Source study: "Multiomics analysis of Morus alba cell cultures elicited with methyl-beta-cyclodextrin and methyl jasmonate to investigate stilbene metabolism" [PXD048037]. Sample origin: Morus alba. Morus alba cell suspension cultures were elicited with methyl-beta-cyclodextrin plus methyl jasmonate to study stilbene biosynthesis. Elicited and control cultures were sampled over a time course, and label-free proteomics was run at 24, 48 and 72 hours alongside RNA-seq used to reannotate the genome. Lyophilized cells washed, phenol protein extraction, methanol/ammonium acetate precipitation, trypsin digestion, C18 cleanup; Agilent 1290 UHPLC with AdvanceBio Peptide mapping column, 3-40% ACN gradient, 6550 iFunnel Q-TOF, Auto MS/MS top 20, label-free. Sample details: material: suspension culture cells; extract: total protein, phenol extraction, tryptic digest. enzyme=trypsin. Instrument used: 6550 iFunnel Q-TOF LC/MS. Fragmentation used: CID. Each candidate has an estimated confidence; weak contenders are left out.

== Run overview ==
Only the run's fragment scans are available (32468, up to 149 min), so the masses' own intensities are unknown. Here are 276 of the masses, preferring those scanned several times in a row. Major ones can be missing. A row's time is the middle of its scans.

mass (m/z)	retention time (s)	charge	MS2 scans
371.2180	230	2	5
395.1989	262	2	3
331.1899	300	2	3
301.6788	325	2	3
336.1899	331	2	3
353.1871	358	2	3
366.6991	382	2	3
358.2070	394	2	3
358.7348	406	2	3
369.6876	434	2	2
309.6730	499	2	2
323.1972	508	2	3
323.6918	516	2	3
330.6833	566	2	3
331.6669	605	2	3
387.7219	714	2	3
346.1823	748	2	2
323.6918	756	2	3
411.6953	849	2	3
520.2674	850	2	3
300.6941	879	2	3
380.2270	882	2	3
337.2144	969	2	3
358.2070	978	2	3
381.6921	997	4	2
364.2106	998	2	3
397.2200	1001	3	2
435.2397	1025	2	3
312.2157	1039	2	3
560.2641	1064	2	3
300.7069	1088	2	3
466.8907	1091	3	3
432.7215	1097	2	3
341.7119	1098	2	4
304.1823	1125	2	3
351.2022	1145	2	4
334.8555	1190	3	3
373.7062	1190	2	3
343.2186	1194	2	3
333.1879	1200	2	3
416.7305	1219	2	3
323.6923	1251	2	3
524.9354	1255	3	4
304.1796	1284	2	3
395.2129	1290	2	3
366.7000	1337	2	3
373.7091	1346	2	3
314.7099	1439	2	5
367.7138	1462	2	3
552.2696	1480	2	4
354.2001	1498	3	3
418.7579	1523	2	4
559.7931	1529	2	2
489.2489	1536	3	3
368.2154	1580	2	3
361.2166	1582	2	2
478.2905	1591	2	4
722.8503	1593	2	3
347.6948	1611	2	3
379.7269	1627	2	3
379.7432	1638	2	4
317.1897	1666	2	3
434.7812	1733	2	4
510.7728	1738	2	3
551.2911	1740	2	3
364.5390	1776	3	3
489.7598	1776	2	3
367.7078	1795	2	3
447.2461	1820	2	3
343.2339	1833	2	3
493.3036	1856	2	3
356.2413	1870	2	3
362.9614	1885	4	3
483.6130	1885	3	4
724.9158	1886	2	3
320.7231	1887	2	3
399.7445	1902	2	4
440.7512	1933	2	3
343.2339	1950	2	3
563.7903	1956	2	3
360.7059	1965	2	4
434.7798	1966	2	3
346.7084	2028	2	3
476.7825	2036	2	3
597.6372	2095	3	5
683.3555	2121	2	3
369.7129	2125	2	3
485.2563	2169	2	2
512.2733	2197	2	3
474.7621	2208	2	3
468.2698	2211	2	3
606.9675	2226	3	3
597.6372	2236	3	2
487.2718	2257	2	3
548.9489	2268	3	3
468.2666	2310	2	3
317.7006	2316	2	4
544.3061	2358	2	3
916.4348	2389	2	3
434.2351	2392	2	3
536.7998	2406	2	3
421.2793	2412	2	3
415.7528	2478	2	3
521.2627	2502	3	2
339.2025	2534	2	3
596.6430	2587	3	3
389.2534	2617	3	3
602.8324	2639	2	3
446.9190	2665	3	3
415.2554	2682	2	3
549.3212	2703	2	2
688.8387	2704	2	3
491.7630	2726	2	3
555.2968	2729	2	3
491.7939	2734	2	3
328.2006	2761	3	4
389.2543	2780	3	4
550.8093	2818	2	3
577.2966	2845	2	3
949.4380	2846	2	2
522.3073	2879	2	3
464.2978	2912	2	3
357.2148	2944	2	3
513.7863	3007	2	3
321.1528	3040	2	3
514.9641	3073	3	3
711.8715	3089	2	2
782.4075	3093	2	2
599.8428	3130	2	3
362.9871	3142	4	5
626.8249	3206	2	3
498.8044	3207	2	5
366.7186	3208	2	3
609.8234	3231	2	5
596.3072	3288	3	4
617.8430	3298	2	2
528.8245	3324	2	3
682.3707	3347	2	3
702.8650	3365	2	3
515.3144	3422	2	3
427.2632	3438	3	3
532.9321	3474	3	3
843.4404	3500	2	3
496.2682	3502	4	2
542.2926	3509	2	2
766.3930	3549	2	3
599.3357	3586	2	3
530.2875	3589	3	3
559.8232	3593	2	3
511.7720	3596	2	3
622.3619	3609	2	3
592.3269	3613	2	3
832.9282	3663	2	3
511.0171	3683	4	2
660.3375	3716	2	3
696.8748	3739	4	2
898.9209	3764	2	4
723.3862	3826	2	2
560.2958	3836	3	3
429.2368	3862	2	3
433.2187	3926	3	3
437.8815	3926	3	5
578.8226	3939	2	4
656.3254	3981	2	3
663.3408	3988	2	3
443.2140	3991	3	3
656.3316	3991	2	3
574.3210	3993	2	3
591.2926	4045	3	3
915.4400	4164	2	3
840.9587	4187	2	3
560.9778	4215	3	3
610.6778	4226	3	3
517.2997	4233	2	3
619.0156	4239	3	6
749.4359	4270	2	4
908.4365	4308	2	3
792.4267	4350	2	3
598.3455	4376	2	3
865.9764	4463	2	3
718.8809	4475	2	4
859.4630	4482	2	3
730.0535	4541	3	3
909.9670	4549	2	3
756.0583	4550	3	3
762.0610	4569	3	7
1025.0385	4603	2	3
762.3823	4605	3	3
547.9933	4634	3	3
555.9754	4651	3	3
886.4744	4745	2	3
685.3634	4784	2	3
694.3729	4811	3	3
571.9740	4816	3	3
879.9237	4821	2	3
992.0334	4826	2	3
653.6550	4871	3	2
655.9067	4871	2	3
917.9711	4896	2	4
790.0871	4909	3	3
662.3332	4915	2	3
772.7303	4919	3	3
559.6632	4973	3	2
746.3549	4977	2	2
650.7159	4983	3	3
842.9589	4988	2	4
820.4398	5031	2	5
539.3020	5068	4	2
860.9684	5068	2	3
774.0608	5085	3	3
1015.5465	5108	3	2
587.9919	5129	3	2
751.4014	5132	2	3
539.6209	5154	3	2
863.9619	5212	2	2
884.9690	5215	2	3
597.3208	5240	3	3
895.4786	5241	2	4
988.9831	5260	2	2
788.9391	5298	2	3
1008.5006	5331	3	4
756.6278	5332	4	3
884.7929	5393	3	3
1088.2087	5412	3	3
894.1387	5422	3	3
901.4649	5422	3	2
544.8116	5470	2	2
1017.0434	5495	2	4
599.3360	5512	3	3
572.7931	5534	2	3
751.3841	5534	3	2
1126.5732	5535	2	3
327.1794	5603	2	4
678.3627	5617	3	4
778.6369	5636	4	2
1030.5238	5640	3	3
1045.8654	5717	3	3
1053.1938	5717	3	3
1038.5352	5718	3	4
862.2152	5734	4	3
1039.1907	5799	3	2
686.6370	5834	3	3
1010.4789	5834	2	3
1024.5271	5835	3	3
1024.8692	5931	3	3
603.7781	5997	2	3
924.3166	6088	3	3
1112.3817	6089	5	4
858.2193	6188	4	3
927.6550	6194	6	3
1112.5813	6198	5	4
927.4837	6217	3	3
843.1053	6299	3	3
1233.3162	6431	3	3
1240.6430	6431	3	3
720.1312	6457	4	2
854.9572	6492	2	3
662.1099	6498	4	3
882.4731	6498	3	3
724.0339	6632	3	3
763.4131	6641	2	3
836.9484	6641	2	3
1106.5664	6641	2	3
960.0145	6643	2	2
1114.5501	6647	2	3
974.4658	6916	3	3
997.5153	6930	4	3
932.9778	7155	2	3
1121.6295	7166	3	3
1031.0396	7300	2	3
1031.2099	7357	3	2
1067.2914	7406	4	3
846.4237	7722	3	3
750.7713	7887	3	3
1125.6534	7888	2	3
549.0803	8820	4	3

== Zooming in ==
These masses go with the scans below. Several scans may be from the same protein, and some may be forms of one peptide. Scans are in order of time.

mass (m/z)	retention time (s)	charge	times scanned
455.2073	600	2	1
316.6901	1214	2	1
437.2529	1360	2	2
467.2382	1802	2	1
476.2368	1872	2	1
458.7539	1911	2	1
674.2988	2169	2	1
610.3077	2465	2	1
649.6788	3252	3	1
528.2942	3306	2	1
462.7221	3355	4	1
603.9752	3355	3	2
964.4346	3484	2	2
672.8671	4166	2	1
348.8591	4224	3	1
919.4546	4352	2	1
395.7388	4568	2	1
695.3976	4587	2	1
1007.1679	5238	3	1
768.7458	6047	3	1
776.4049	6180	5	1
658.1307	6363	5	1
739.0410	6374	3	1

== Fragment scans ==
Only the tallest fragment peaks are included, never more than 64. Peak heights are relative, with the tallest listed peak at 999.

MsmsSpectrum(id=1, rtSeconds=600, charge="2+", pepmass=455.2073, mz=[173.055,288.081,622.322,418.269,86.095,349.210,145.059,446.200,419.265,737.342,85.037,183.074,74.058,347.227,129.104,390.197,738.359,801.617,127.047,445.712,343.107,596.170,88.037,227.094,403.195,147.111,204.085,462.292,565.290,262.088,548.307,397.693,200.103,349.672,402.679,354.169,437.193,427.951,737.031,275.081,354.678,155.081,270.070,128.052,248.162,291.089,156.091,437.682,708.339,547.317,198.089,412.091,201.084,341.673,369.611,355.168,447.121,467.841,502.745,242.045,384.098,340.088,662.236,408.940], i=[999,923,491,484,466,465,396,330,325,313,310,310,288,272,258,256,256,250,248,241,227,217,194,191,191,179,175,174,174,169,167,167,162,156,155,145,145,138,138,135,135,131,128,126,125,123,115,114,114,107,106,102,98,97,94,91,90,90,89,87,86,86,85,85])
Peak labels: 86.10 is immonium L/I; 129.10 is y1-H2O; 145.06 is a2; 147.11 is y1; 173.06 is b2; 248.16 is y2; 270.07 is b3-H2O; 288.08 is b3; 349.21 is y3; 397.69 is y8²⁺; 446.20 is precursor-H2O²⁺; 462.29 is y4; 622.32 is y6; 662.24 is b7; 737.34 is y7
Peptide call: DGDGCITTK [fairly high]
Source protein: Calmodulin-related protein (L484_022525, W9SI08, Morus notabilis)

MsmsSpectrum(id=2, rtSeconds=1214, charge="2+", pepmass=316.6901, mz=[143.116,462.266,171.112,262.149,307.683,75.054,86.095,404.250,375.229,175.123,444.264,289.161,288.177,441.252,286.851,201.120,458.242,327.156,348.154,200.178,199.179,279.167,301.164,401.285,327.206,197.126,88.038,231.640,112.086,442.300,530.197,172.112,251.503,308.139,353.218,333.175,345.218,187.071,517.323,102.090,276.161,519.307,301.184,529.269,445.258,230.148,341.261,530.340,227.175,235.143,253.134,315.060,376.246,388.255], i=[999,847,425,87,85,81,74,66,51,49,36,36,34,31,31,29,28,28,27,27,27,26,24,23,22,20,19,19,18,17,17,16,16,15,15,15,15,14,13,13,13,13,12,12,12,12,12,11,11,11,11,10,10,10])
Peak labels: -
Peptide call: none found

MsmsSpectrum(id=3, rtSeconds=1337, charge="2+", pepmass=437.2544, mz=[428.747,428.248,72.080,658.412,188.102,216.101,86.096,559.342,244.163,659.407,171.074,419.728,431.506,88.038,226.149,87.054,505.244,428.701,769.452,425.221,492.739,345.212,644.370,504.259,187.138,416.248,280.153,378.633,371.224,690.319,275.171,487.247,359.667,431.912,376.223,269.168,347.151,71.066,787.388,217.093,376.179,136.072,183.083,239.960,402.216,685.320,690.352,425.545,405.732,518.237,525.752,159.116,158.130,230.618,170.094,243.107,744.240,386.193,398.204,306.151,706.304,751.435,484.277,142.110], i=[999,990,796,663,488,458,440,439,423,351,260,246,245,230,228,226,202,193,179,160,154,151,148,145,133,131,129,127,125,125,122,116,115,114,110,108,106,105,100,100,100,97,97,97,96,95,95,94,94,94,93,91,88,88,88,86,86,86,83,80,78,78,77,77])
Peak labels: 72.08 is immonium V; 86.10 is immonium L/I; 87.05 is a1; 188.10 is a2; 216.10 is b2; 244.16 is y2; 345.21 is y3; 371.22 is y7-H2O²⁺; 398.20 is b4-H2O; 428.25 is precursor-H2O²⁺; 428.75 is precursor-NH3²⁺; 559.34 is y5; 658.41 is y6
Peptide call: NTVTLTPK [medium]
Source protein: ATP-dependent 6-phosphofructokinase (PFK, W9RMC9, Morus notabilis), if the peptide is right

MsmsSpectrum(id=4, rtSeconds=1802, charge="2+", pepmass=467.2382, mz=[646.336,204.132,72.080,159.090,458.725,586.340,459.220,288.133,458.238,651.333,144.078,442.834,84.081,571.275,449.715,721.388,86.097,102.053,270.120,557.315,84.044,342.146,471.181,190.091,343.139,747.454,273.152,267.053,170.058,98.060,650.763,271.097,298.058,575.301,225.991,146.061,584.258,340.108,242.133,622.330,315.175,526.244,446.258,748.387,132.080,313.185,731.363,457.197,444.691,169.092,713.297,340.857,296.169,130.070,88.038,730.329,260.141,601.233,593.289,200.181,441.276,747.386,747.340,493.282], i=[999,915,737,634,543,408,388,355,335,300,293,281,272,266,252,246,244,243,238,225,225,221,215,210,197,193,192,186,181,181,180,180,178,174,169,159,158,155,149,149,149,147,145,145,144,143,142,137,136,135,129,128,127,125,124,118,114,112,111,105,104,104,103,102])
Peak labels: 84.04 is immonium E-H2O; 84.08 is immonium K-NH3; 86.10 is immonium L/I; 102.05 is immonium E; 159.09 is immonium W; 204.13 is y2; 260.14 is a2; 270.12 is b2-H2O; 288.13 is b2; 446.26 is y4; 458.73 is precursor-NH3²⁺; 575.30 is y5; 646.34 is y6; 730.33 is b6; 747.39 is y7
Peptide call: WTAEIEGK [high]
Source protein: BAG family molecular chaperone regulator 7 (L484_003384, W9S1M7, Morus notabilis)

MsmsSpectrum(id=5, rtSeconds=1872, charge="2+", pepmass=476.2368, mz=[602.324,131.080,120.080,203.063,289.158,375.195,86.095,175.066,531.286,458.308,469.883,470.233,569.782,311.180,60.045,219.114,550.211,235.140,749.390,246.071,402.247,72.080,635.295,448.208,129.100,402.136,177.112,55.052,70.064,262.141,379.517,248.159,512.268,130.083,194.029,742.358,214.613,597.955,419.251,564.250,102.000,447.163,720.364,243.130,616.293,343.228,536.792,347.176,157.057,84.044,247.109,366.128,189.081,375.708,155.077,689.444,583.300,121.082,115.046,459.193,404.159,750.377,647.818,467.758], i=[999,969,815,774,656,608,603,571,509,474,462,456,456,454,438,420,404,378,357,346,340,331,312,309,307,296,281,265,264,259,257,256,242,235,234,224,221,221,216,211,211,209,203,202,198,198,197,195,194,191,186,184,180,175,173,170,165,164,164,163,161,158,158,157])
Peak labels: 60.05 is a1; 84.04 is immonium E-H2O; 86.10 is immonium L/I; 120.08 is immonium F; 121.08 is immonium F isotope; 203.06 is b2; 289.16 is y3; 375.20 is y7²⁺; 402.25 is y4; 531.29 is y5; 550.21 is b5; 602.32 is y6; 749.39 is y7
Peptide call: SDFAEIGGR [fairly high]
Source protein: BSD domain-containing protein (L484_013005, W9S629, Morus notabilis)

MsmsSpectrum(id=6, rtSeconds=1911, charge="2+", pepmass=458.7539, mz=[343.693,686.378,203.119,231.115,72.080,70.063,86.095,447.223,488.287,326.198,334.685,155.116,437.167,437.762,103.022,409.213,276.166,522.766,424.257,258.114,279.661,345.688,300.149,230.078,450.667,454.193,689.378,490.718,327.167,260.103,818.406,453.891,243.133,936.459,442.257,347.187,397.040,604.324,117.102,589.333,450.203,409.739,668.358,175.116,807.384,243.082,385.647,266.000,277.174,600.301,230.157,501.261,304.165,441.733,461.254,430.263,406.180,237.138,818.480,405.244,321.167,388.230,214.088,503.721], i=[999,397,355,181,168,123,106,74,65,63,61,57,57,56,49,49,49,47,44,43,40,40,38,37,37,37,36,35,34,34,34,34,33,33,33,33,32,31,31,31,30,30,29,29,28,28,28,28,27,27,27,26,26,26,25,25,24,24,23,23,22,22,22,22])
Peak labels: 70.06 is immonium P; 72.08 is immonium V; 86.10 is immonium L/I; 175.12 is y1; 203.12 is a2; 231.12 is b2; 243.13 is internal LE; 304.17 is y2; 334.69 is y6-H2O²⁺; 343.69 is y6²⁺; 409.21 is y7²⁺; 488.29 is y4; 589.33 is y5; 668.36 is y6-H2O; 686.38 is y6
Peptide call: VMPTALER [fairly high]
Source protein: 3-cyanoalanine hydratase (L484_016314, W9RSK5, Morus notabilis)

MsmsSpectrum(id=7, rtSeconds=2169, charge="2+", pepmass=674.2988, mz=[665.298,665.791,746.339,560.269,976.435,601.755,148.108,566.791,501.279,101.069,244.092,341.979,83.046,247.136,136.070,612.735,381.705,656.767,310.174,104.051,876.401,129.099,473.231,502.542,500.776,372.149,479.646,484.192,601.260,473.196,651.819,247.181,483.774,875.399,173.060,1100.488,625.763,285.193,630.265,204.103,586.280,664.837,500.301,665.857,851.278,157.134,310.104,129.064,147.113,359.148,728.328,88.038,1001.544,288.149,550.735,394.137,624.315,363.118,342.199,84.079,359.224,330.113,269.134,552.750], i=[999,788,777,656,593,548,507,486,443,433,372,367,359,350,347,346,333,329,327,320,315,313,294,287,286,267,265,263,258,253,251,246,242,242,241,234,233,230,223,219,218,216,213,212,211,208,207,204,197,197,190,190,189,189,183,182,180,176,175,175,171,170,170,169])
Peak labels: 88.04 is immonium D; 101.07 is a2; 129.06 is b2; 147.11 is y1; 244.09 is b3; 310.17 is y2; 372.15 is b4; 473.20 is b5; 473.23 is y3; 552.75 is y8²⁺; 560.27 is y4; 601.26 is y9-H2O²⁺; 601.76 is y9-NH3²⁺; 630.27 is y10-NH3²⁺; 728.33 is y5-H2O; 746.34 is y5; 976.44 is y7
Peptide call: AGDQTEWSYYK [high]
Source protein: GRAM domain-containing protein (L484_019831, W9RTP8, Morus notabilis)

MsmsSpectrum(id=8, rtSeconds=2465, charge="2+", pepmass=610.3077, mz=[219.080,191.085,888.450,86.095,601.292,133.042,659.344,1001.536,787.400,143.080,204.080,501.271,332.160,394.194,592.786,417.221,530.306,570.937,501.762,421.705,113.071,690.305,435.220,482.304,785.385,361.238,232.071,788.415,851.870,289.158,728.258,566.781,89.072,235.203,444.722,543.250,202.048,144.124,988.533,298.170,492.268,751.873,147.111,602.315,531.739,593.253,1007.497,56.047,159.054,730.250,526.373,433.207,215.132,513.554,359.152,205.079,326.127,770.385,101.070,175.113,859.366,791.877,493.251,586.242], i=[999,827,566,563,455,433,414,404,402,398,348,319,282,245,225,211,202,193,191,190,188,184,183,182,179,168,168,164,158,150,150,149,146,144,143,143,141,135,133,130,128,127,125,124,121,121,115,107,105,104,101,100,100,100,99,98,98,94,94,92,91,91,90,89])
Peak labels: -
Peptide call: unknown

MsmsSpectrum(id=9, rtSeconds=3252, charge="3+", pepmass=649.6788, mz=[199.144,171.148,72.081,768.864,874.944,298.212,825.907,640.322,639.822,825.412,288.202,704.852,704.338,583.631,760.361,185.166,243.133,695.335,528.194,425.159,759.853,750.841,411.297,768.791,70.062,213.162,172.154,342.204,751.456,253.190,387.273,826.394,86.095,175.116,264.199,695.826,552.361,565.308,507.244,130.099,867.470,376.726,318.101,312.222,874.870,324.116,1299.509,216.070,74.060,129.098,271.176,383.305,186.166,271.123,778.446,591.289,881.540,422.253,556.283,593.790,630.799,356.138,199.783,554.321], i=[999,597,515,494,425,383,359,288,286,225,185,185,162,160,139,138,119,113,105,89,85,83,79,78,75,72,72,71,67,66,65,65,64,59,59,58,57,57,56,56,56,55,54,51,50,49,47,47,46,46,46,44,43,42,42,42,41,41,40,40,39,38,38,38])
Peak labels: 70.06 is immonium P; 72.08 is immonium V; 86.10 is immonium L/I; 171.15 is a2; 175.12 is y1; 199.14 is b2; 243.13 is internal IE; 271.18 is y2-NH3; 288.20 is y2; 298.21 is b3; 342.20 is internal VIE; 387.27 is y3; 411.30 is b4; 528.19 is internal PDEAD; 583.63 is y16³⁺; 591.29 is y11²⁺; 639.82 is y12²⁺; 640.32 is y12²⁺ isotope; 695.34 is y13-H2O²⁺; 695.83 is b13²⁺; 704.34 is y13²⁺; 751.46 is y7; 759.85 is y14-H2O²⁺; 760.36 is y14-NH3²⁺; 768.86 is y14²⁺; 825.41 is y15²⁺; 825.91 is y15²⁺ isotope; 874.94 is y16²⁺
Peptide call: VVVIEEPDEADHGAVVLR [high]
Source protein: BAG family molecular chaperone regulator 7 (L484_003384, W9S1M7, Morus notabilis)

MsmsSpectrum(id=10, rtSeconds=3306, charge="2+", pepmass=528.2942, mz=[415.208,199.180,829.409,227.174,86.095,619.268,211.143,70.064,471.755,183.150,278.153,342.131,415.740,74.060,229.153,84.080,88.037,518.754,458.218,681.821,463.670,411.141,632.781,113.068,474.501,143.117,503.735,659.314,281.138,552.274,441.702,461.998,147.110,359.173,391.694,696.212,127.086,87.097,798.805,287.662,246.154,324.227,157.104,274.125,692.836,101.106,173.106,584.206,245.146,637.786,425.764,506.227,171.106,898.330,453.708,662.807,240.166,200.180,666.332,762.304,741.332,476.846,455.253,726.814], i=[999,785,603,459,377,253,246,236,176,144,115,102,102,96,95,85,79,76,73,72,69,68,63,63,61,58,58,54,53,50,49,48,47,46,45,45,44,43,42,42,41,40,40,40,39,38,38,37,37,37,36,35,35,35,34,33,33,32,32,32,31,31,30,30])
Peak labels: 70.06 is immonium P; 84.08 is immonium K-NH3; 86.10 is immonium L/I; 101.11 is immonium K; 147.11 is y1; 183.15 is internal LP-CO; 199.18 is a2; 211.14 is internal LP; 227.17 is b2; 278.15 is y2; 324.23 is b3; 342.13 is internal PED; 415.21 is y7²⁺; 471.76 is y8²⁺; 619.27 is y5; 829.41 is y7
Peptide call: ILPLPEDMK [fairly high]
Source protein: Protein DCL (L484_015949, W9QW41, Morus notabilis)

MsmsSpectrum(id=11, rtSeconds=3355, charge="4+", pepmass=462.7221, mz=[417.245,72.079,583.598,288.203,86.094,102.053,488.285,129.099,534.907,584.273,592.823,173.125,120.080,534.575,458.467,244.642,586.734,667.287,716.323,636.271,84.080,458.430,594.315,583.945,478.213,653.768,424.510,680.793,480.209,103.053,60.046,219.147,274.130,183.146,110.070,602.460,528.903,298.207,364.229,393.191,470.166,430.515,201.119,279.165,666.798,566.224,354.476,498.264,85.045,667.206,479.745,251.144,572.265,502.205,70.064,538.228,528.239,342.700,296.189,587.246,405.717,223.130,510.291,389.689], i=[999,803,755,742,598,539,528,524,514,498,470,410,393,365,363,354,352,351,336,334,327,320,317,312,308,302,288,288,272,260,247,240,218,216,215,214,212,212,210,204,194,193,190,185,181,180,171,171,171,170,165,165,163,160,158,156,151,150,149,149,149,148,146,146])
Peak labels: -
Peptide call: unidentified

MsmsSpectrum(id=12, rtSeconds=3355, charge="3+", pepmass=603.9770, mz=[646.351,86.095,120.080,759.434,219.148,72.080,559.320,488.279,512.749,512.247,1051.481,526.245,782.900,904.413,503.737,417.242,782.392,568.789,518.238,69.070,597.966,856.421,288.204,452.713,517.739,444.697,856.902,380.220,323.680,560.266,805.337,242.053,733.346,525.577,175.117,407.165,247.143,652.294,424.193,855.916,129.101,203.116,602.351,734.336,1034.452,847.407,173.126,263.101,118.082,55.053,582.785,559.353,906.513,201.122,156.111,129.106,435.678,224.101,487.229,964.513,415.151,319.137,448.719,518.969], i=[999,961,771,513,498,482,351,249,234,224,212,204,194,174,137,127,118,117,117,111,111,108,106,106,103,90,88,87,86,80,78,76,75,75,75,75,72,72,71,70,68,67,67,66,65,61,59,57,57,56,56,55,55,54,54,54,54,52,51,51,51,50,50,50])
Peak labels: 72.08 is immonium V; 86.10 is immonium L/I; 120.08 is immonium F; 175.12 is y1; 201.12 is internal IS; 219.15 is a2; 247.14 is b2; 263.10 is internal FD; 288.20 is y2; 319.14 is internal NGF; 323.68 is y6²⁺; 380.22 is y7²⁺; 417.24 is y3; 424.19 is b7²⁺; 452.71 is b8²⁺; 488.28 is y4; 517.74 is b9-NH3²⁺; 518.24 is b9-NH3²⁺ isotope; 526.25 is b9²⁺; 559.32 is y5; 582.79 is b10²⁺; 597.97 is precursor-H2O³⁺; 646.35 is y6; 733.35 is b6; 759.43 is y7; 782.39 is y14²⁺; 782.90 is y14²⁺ isotope; 847.41 is b7; 855.92 is y15²⁺; 856.42 is y15²⁺ isotope; 904.41 is b8; 906.51 is y8; 1034.45 is b9-NH3; 1051.48 is b9
Peptide call: VFDKDQNGFISAAELR [high]
Source protein: Calmodulin-related protein (L484_022525, W9SI08, Morus notabilis)

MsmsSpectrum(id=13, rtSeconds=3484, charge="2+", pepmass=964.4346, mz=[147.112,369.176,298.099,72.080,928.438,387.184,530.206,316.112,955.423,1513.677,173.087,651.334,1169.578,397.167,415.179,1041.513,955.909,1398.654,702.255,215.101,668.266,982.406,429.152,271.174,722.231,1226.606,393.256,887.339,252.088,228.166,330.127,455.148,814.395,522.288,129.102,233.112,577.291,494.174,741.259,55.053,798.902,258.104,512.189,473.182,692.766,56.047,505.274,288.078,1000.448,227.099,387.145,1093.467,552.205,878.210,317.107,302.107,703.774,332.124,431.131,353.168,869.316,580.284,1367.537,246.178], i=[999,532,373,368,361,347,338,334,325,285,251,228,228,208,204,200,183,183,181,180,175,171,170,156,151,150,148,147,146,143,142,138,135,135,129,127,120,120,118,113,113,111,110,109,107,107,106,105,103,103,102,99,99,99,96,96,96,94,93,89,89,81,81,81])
Peak labels: 72.08 is immonium V; 129.10 is y1-H2O; 147.11 is y1; 215.10 is internal DV; 246.18 is y2; 298.10 is b3-H2O; 316.11 is b3; 330.13 is internal DVD; 387.18 is a4; 393.26 is y3; 397.17 is b4-H2O; 415.18 is b4; 505.27 is y4-NH3; 512.19 is b5-H2O; 522.29 is y4; 530.21 is b5; 651.33 is y5; 702.26 is b7; 741.26 is b8-H2O; 814.40 is y6; 869.32 is b9-H2O; 887.34 is b9; 928.44 is y7; 955.42 is precursor-H2O²⁺; 955.91 is precursor-NH3²⁺; 982.41 is b10-H2O; 1041.51 is y8; 1169.58 is y9; 1226.61 is y10; 1398.65 is y12; 1513.68 is y13
Peptide call: EADVDGDGQINYEEFVK [high]
Source protein: Calmodulin-related protein (L484_022525, W9SI08, Morus notabilis)

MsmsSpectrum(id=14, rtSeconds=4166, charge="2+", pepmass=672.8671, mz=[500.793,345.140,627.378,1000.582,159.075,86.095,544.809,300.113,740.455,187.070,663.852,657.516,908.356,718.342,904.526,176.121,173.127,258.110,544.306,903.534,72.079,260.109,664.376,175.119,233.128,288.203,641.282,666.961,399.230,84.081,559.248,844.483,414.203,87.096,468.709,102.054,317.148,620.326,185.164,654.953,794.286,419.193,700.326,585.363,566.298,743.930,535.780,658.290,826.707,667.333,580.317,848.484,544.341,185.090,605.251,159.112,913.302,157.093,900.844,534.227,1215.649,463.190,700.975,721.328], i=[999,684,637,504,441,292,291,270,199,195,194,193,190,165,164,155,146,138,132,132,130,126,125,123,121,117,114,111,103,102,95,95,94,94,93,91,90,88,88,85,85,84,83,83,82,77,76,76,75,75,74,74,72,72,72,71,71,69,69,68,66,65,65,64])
Peak labels: 86.10 is immonium L/I; 102.05 is immonium E; 159.08 is a2; 175.12 is y1; 185.09 is internal SP; 187.07 is b2; 258.11 is b3; 288.20 is y2; 317.15 is a4; 345.14 is b4; 419.19 is internal ASPY; 500.79 is y8²⁺; 544.31 is y9²⁺; 605.25 is b6; 627.38 is y5; 663.85 is precursor-H2O²⁺; 700.33 is b7-H2O; 718.34 is b7; 740.46 is y6; 903.53 is y7; 1000.58 is y8
Peptide call: GEASPYLPELLR [fairly high]
Source protein: Ribonuclease (L484_011603, W9RKR0, Morus notabilis)

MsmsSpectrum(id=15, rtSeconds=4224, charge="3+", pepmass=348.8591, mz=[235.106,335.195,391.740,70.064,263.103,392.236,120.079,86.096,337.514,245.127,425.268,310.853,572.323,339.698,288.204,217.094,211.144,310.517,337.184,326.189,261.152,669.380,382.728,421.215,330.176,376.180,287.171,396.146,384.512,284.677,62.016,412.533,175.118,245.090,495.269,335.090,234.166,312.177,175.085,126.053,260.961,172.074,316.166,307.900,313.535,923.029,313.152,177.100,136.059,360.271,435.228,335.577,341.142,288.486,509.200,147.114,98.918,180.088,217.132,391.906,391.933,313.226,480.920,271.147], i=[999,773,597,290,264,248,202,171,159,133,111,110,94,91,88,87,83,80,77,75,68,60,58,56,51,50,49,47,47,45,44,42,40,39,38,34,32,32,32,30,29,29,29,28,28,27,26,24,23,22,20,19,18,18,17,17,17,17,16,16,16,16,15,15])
Peak labels: 70.06 is immonium P; 86.10 is immonium L/I; 120.08 is immonium F; 175.12 is y1; 211.14 is internal LP; 217.13 is internal PF-CO; 235.11 is a2; 245.09 is b2-H2O; 245.13 is internal PF; 263.10 is b2; 310.52 is y7³⁺; 312.18 is y2; 335.20 is y5²⁺; 376.18 is b3; 391.74 is y6²⁺; 425.27 is y3; 495.27 is internal PFLH; 572.32 is y4; 669.38 is y5
Peptide call: DFLPFLHR [high]
Source protein: Ribonuclease (L484_011603, W9RKR0, Morus notabilis)

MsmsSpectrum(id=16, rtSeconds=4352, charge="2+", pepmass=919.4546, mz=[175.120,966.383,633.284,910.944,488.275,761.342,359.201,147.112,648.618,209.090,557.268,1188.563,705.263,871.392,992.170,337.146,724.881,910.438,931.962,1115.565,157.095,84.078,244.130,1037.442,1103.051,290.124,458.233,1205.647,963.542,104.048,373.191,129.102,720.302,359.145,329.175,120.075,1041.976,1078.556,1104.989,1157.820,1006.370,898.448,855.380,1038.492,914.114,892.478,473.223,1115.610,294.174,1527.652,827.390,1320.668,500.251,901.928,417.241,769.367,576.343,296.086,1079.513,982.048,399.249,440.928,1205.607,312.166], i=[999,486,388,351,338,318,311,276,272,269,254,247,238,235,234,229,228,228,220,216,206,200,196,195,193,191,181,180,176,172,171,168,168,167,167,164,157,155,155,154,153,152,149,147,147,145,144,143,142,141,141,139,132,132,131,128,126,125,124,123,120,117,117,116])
Compared with scan 12, this peptide measures about 27.99 Da heavier. Shared peaks include scan 12's y1, y3 and y4. Moved by the same mass: that scan's b6 to 761.34.
Peak labels: 175.12 is y1; 417.24 is y3; 488.28 is y4; 500.25 is b4-H2O; 633.28 is b5; 724.88 is y13²⁺; 761.34 is b6; 910.44 is precursor-H2O²⁺; 910.94 is precursor-NH3²⁺; 963.54 is y9; 1205.61 is y11; 1320.67 is y12
Peptide call: [+27.9949]-VFDKDQNGFISAAELR [medium]
Source protein: Calmodulin-related protein (L484_022525, W9SI08, Morus notabilis), if the peptide is right

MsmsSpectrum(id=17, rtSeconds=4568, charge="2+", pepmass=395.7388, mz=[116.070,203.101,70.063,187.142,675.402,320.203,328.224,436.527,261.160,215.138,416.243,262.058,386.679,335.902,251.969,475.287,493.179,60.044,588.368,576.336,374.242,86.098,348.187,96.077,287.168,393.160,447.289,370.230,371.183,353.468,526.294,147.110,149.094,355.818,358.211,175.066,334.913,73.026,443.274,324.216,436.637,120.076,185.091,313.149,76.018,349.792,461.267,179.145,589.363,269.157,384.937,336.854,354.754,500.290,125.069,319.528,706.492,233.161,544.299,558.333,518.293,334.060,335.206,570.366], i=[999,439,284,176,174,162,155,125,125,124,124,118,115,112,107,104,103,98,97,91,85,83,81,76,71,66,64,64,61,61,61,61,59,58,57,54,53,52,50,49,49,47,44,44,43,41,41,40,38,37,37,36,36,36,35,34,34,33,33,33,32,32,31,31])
Peak labels: 60.04 is immonium S; 70.06 is immonium P; 86.10 is immonium L/I; 116.07 is y1; 185.09 is y2-H2O; 187.14 is a2; 203.10 is y2; 215.14 is b2; 261.16 is internal LF; 328.22 is b3; 348.19 is internal FIS; 374.24 is internal ILF; 475.29 is b4; 570.37 is b5-H2O; 576.34 is y5; 588.37 is b5; 675.40 is b6
Peptide call: TILFISP [fairly high]
Source protein: DJ-1/PfpI domain-containing protein (L484_018673, W9S9W0, Morus notabilis)

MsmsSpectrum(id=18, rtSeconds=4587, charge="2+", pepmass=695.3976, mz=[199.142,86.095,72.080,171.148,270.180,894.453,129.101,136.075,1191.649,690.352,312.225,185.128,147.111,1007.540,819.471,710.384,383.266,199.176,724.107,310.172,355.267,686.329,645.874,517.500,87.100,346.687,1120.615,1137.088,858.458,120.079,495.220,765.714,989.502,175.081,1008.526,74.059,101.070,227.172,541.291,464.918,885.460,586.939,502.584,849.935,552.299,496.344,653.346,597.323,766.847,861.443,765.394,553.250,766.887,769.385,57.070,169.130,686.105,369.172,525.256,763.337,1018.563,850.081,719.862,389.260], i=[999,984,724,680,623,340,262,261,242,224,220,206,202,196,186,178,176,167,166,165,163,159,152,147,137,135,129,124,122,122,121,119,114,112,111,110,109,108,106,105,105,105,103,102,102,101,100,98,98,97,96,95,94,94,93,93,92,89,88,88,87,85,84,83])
Peak labels: 72.08 is immonium V; 86.10 is immonium L/I; 87.10 is immonium L/I isotope; 129.10 is y1-H2O; 136.08 is immonium Y; 147.11 is y1; 171.15 is a2; 185.13 is internal AI; 199.14 is b2; 227.17 is internal IL; 270.18 is b3; 310.17 is y2; 355.27 is a4; 383.27 is b4; 496.34 is b5; 552.30 is y4; 645.87 is y11²⁺; 894.45 is y7; 1007.54 is y8; 1120.62 is y9; 1191.65 is y10
Peptide call: VVAILNDIEIYK [fairly high]
Source protein: sulfate adenylyltransferase (L484_013341, W9RXT4, Morus notabilis)

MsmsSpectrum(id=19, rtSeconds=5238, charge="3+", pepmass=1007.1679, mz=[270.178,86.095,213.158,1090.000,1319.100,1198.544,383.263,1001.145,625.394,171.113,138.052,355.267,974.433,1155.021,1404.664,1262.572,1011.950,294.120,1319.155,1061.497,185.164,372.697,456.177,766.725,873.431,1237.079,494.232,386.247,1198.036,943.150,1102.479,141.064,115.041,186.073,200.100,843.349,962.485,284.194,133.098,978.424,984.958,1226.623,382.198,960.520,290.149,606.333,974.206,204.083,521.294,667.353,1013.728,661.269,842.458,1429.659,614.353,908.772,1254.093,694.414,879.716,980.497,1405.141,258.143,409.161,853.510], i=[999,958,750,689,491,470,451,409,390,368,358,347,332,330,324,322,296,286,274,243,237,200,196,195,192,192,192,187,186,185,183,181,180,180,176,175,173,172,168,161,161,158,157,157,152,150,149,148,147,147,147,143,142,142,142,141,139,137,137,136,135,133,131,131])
Peak labels: 86.10 is immonium L/I; 171.11 is internal IG; 185.16 is a2; 213.16 is b2; 270.18 is b3; 284.19 is internal IGI; 355.27 is a4; 383.26 is b4; 494.23 is y8²⁺; 606.33 is y5; 625.39 is b6; 694.41 is b7-H2O; 1001.15 is precursor-H2O³⁺; 1011.95 is y17²⁺; 1061.50 is y18²⁺; 1090.00 is y19²⁺; 1102.48 is y9; 1198.04 is y21²⁺; 1198.54 is y10-NH3; 1262.57 is y22²⁺; 1319.10 is y23²⁺; 1404.66 is b13; 1429.66 is y12
Peptide call: VIGILESEGVDYESVDVLDDEHNFGLR [fairly high]
Source protein: Monothiol glutaredoxin-S16 (L484_016395, W9SCK7, Morus notabilis)

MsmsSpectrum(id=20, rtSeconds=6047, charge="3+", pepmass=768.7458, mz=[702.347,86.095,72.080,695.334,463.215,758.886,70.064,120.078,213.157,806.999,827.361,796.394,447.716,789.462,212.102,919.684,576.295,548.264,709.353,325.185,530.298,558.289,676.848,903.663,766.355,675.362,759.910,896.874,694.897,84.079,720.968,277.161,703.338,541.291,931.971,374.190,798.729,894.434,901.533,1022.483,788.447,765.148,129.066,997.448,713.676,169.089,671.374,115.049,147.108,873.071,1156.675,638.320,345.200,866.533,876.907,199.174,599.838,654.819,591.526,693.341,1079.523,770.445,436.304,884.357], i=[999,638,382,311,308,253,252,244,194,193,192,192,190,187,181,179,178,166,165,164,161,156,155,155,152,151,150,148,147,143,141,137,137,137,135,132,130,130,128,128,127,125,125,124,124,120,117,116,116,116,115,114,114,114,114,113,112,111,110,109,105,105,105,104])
Peak labels: 70.06 is immonium P; 72.08 is immonium V; 84.08 is immonium K-NH3; 86.10 is immonium L/I; 115.05 is internal GG; 120.08 is immonium F; 129.07 is internal GA; 212.10 is internal PGG; 213.16 is internal IV; 325.19 is internal LPGG; 447.72 is y8²⁺; 463.22 is b4; 548.26 is y5; 558.29 is b5-H2O; 576.30 is b5; 671.37 is b6-H2O; 693.34 is y15-H2O²⁺; 695.33 is y6; 702.35 is y15²⁺; 758.89 is y16²⁺; 770.45 is b7-H2O; 788.45 is b7; 894.43 is y8; 901.53 is b8; 1022.48 is y10
Peptide call: LSFDLIVLPGGLGGAQAFANSEK [fairly high]
Source protein: DJ-1/PfpI domain-containing protein (L484_018673, W9S9W0, Morus notabilis)

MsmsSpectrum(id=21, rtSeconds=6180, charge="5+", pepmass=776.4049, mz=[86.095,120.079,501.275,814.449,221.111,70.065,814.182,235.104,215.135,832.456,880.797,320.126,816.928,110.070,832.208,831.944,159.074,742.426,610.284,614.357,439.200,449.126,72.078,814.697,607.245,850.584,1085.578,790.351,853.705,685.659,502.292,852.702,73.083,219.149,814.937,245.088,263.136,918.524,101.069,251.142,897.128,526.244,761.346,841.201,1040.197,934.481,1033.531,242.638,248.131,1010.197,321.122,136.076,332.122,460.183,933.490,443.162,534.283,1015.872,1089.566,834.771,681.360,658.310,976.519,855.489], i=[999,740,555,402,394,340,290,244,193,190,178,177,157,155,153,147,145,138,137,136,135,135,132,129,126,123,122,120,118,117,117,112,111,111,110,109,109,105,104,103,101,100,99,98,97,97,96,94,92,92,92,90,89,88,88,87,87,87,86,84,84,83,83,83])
Peak labels: 70.07 is immonium P; 72.08 is immonium V; 86.10 is immonium L/I; 101.07 is immonium Q; 110.07 is immonium H; 120.08 is immonium F; 136.08 is immonium Y; 251.14 is y4²⁺; 320.13 is b3; 501.28 is y4; 526.24 is internal PLDEA; 607.25 is b6-H2O; 614.36 is y5; 742.43 is y6; 834.77 is y22³⁺; 855.49 is y7; 1033.53 is y18²⁺
Peptide call: FGDFSAPLDEALIHVSLDLSGRPHLGYDLQIPTQR [low]
Source protein: Imidazoleglycerol-phosphate dehydratase (L484_004457, W9QM52, Morus notabilis), if the peptide is right

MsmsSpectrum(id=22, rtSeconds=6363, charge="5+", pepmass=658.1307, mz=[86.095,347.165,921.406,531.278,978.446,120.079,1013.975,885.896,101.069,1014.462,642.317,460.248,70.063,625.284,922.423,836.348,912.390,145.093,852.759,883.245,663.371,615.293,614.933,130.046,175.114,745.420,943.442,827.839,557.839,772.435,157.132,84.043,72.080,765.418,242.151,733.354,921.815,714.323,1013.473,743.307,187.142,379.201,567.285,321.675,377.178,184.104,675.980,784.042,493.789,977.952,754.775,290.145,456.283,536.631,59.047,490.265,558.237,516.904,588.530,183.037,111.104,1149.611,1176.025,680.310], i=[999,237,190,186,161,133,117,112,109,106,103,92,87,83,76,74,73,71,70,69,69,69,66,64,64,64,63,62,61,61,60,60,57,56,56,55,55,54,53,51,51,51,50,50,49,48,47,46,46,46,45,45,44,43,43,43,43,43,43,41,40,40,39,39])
Peak labels: 72.08 is immonium V; 86.10 is immonium L/I; 101.07 is immonium Q; 120.08 is immonium F; 242.15 is internal LQ; 290.15 is y2; 347.17 is y3; 460.25 is y4; 531.28 is y5; 642.32 is y6-NH3; 675.98 is b19³⁺; 714.32 is b13²⁺; 772.44 is y7; 827.84 is b15-NH3²⁺; 836.35 is b15²⁺; 885.90 is b16²⁺; 912.39 is b17-H2O²⁺; 921.41 is b17²⁺; 977.95 is b18²⁺; 1013.47 is b19²⁺; 1013.98 is b19²⁺ isotope; 1176.03 is b23-NH3²⁺
Peptide call: ATGDIHIDDHHTNEDVALAIGTAFLQALGDR [fairly high]
Source protein: Imidazoleglycerol-phosphate dehydratase (L484_004457, W9QM52, Morus notabilis)

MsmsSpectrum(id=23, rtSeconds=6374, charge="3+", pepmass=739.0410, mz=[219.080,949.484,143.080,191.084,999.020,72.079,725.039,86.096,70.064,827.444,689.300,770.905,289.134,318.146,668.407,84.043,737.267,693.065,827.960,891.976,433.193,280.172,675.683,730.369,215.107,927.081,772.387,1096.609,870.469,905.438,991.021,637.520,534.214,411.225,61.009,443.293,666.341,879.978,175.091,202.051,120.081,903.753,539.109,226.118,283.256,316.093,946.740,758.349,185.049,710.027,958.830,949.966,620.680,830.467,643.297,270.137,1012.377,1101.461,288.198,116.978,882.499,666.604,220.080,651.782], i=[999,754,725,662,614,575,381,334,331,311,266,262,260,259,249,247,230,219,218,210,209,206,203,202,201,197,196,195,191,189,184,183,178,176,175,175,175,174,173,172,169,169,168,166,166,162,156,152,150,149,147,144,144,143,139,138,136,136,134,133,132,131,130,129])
Peak labels: 70.06 is immonium P; 72.08 is immonium V; 86.10 is immonium L/I; 191.08 is a2; 219.08 is b2; 318.15 is b3; 411.23 is internal VVDP; 443.29 is y4; 668.41 is y6; 710.03 is y19³⁺; 770.91 is y14²⁺; 827.44 is y15²⁺; 882.50 is y8; 891.98 is y16²⁺; 949.48 is y17²⁺; 999.02 is y18²⁺; 1096.61 is y10
Peptide call: SMVDELEAMLDVVDPQPAKK [fairly high]
Source protein: BAG family molecular chaperone regulator 7 (L484_003384, W9S1M7, Morus notabilis)

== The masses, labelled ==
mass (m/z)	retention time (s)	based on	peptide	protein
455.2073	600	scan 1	DGDGCITTK	Calmodulin-related protein (W9SI08)
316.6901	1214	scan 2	not assigned	-
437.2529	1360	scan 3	NTVTLTPK (uncertain)	PFK, if the peptide is right
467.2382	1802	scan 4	WTAEIEGK	BAG family molecular chaperone regulator 7 (W9S1M7)
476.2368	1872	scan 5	SDFAEIGGR	BSD domain-containing protein (W9S629)
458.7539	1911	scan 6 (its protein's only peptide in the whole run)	VMPTALER	3-cyanoalanine hydratase (W9RSK5) (rests on one peptide)
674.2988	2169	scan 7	AGDQTEWSYYK	GRAM domain-containing protein (W9RTP8)
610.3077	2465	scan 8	not assigned	-
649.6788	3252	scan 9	VVVIEEPDEADHGAVVLR	BAG family molecular chaperone regulator 7 (W9S1M7)
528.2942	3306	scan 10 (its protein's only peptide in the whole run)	ILPLPEDMK	Protein DCL (W9QW41) (rests on one peptide)
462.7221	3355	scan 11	not assigned	-
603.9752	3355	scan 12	VFDKDQNGFISAAELR	Calmodulin-related protein (W9SI08)
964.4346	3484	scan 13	EADVDGDGQINYEEFVK	Calmodulin-related protein (W9SI08)
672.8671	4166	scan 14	GEASPYLPELLR	Ribonuclease (W9RKR0)
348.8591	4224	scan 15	DFLPFLHR	Ribonuclease (W9RKR0)
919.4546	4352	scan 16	[+27.9949]-VFDKDQNGFISAAELR (uncertain)	Calmodulin-related protein (W9SI08), if the peptide is right
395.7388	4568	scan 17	TILFISP	DJ-1/PfpI domain-containing protein (W9S9W0)
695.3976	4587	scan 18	VVAILNDIEIYK	sulfate adenylyltransferase (W9RXT4)
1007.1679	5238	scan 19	VIGILESEGVDYESVDVLDDEHNFGLR	Monothiol glutaredoxin-S16 (W9SCK7)
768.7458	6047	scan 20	LSFDLIVLPGGLGGAQAFANSEK	DJ-1/PfpI domain-containing protein (W9S9W0)
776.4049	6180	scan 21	FGDFSAPLDEALIHVSLDLSGRPHLGYDLQIPTQR (uncertain)	Imidazoleglycerol-phosphate dehydratase (W9QM52), if the peptide is right
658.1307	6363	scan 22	ATGDIHIDDHHTNEDVALAIGTAFLQALGDR	Imidazoleglycerol-phosphate dehydratase (W9QM52)
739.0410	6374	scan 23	SMVDELEAMLDVVDPQPAKK	BAG family molecular chaperone regulator 7 (W9S1M7)

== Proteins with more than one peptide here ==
- Scans 1, 12 and 13: 3 peptides of Calmodulin-related protein (L484_022525, W9SI08, Morus notabilis). These scans cover residues 23-31, 92-107 and 128-144 of its 149 residues. Scan 16 may belong here too.
- Scans 4, 9 and 23: 3 peptides of BAG family molecular chaperone regulator 7 (L484_003384, W9S1M7, Morus notabilis). These scans cover residues 176-183, 226-243 and 352-371 of its 416 residues.
- Scans 14 and 15: 2 peptides of Ribonuclease (L484_011603, W9RKR0, Morus notabilis). These scans cover residues 128-139 and 574-581 of its 986 residues.
- Scans 17 and 20: 2 peptides of DJ-1/PfpI domain-containing protein (L484_018673, W9S9W0, Morus notabilis). These scans cover residues 272-294 and 389-395 of its 395 residues.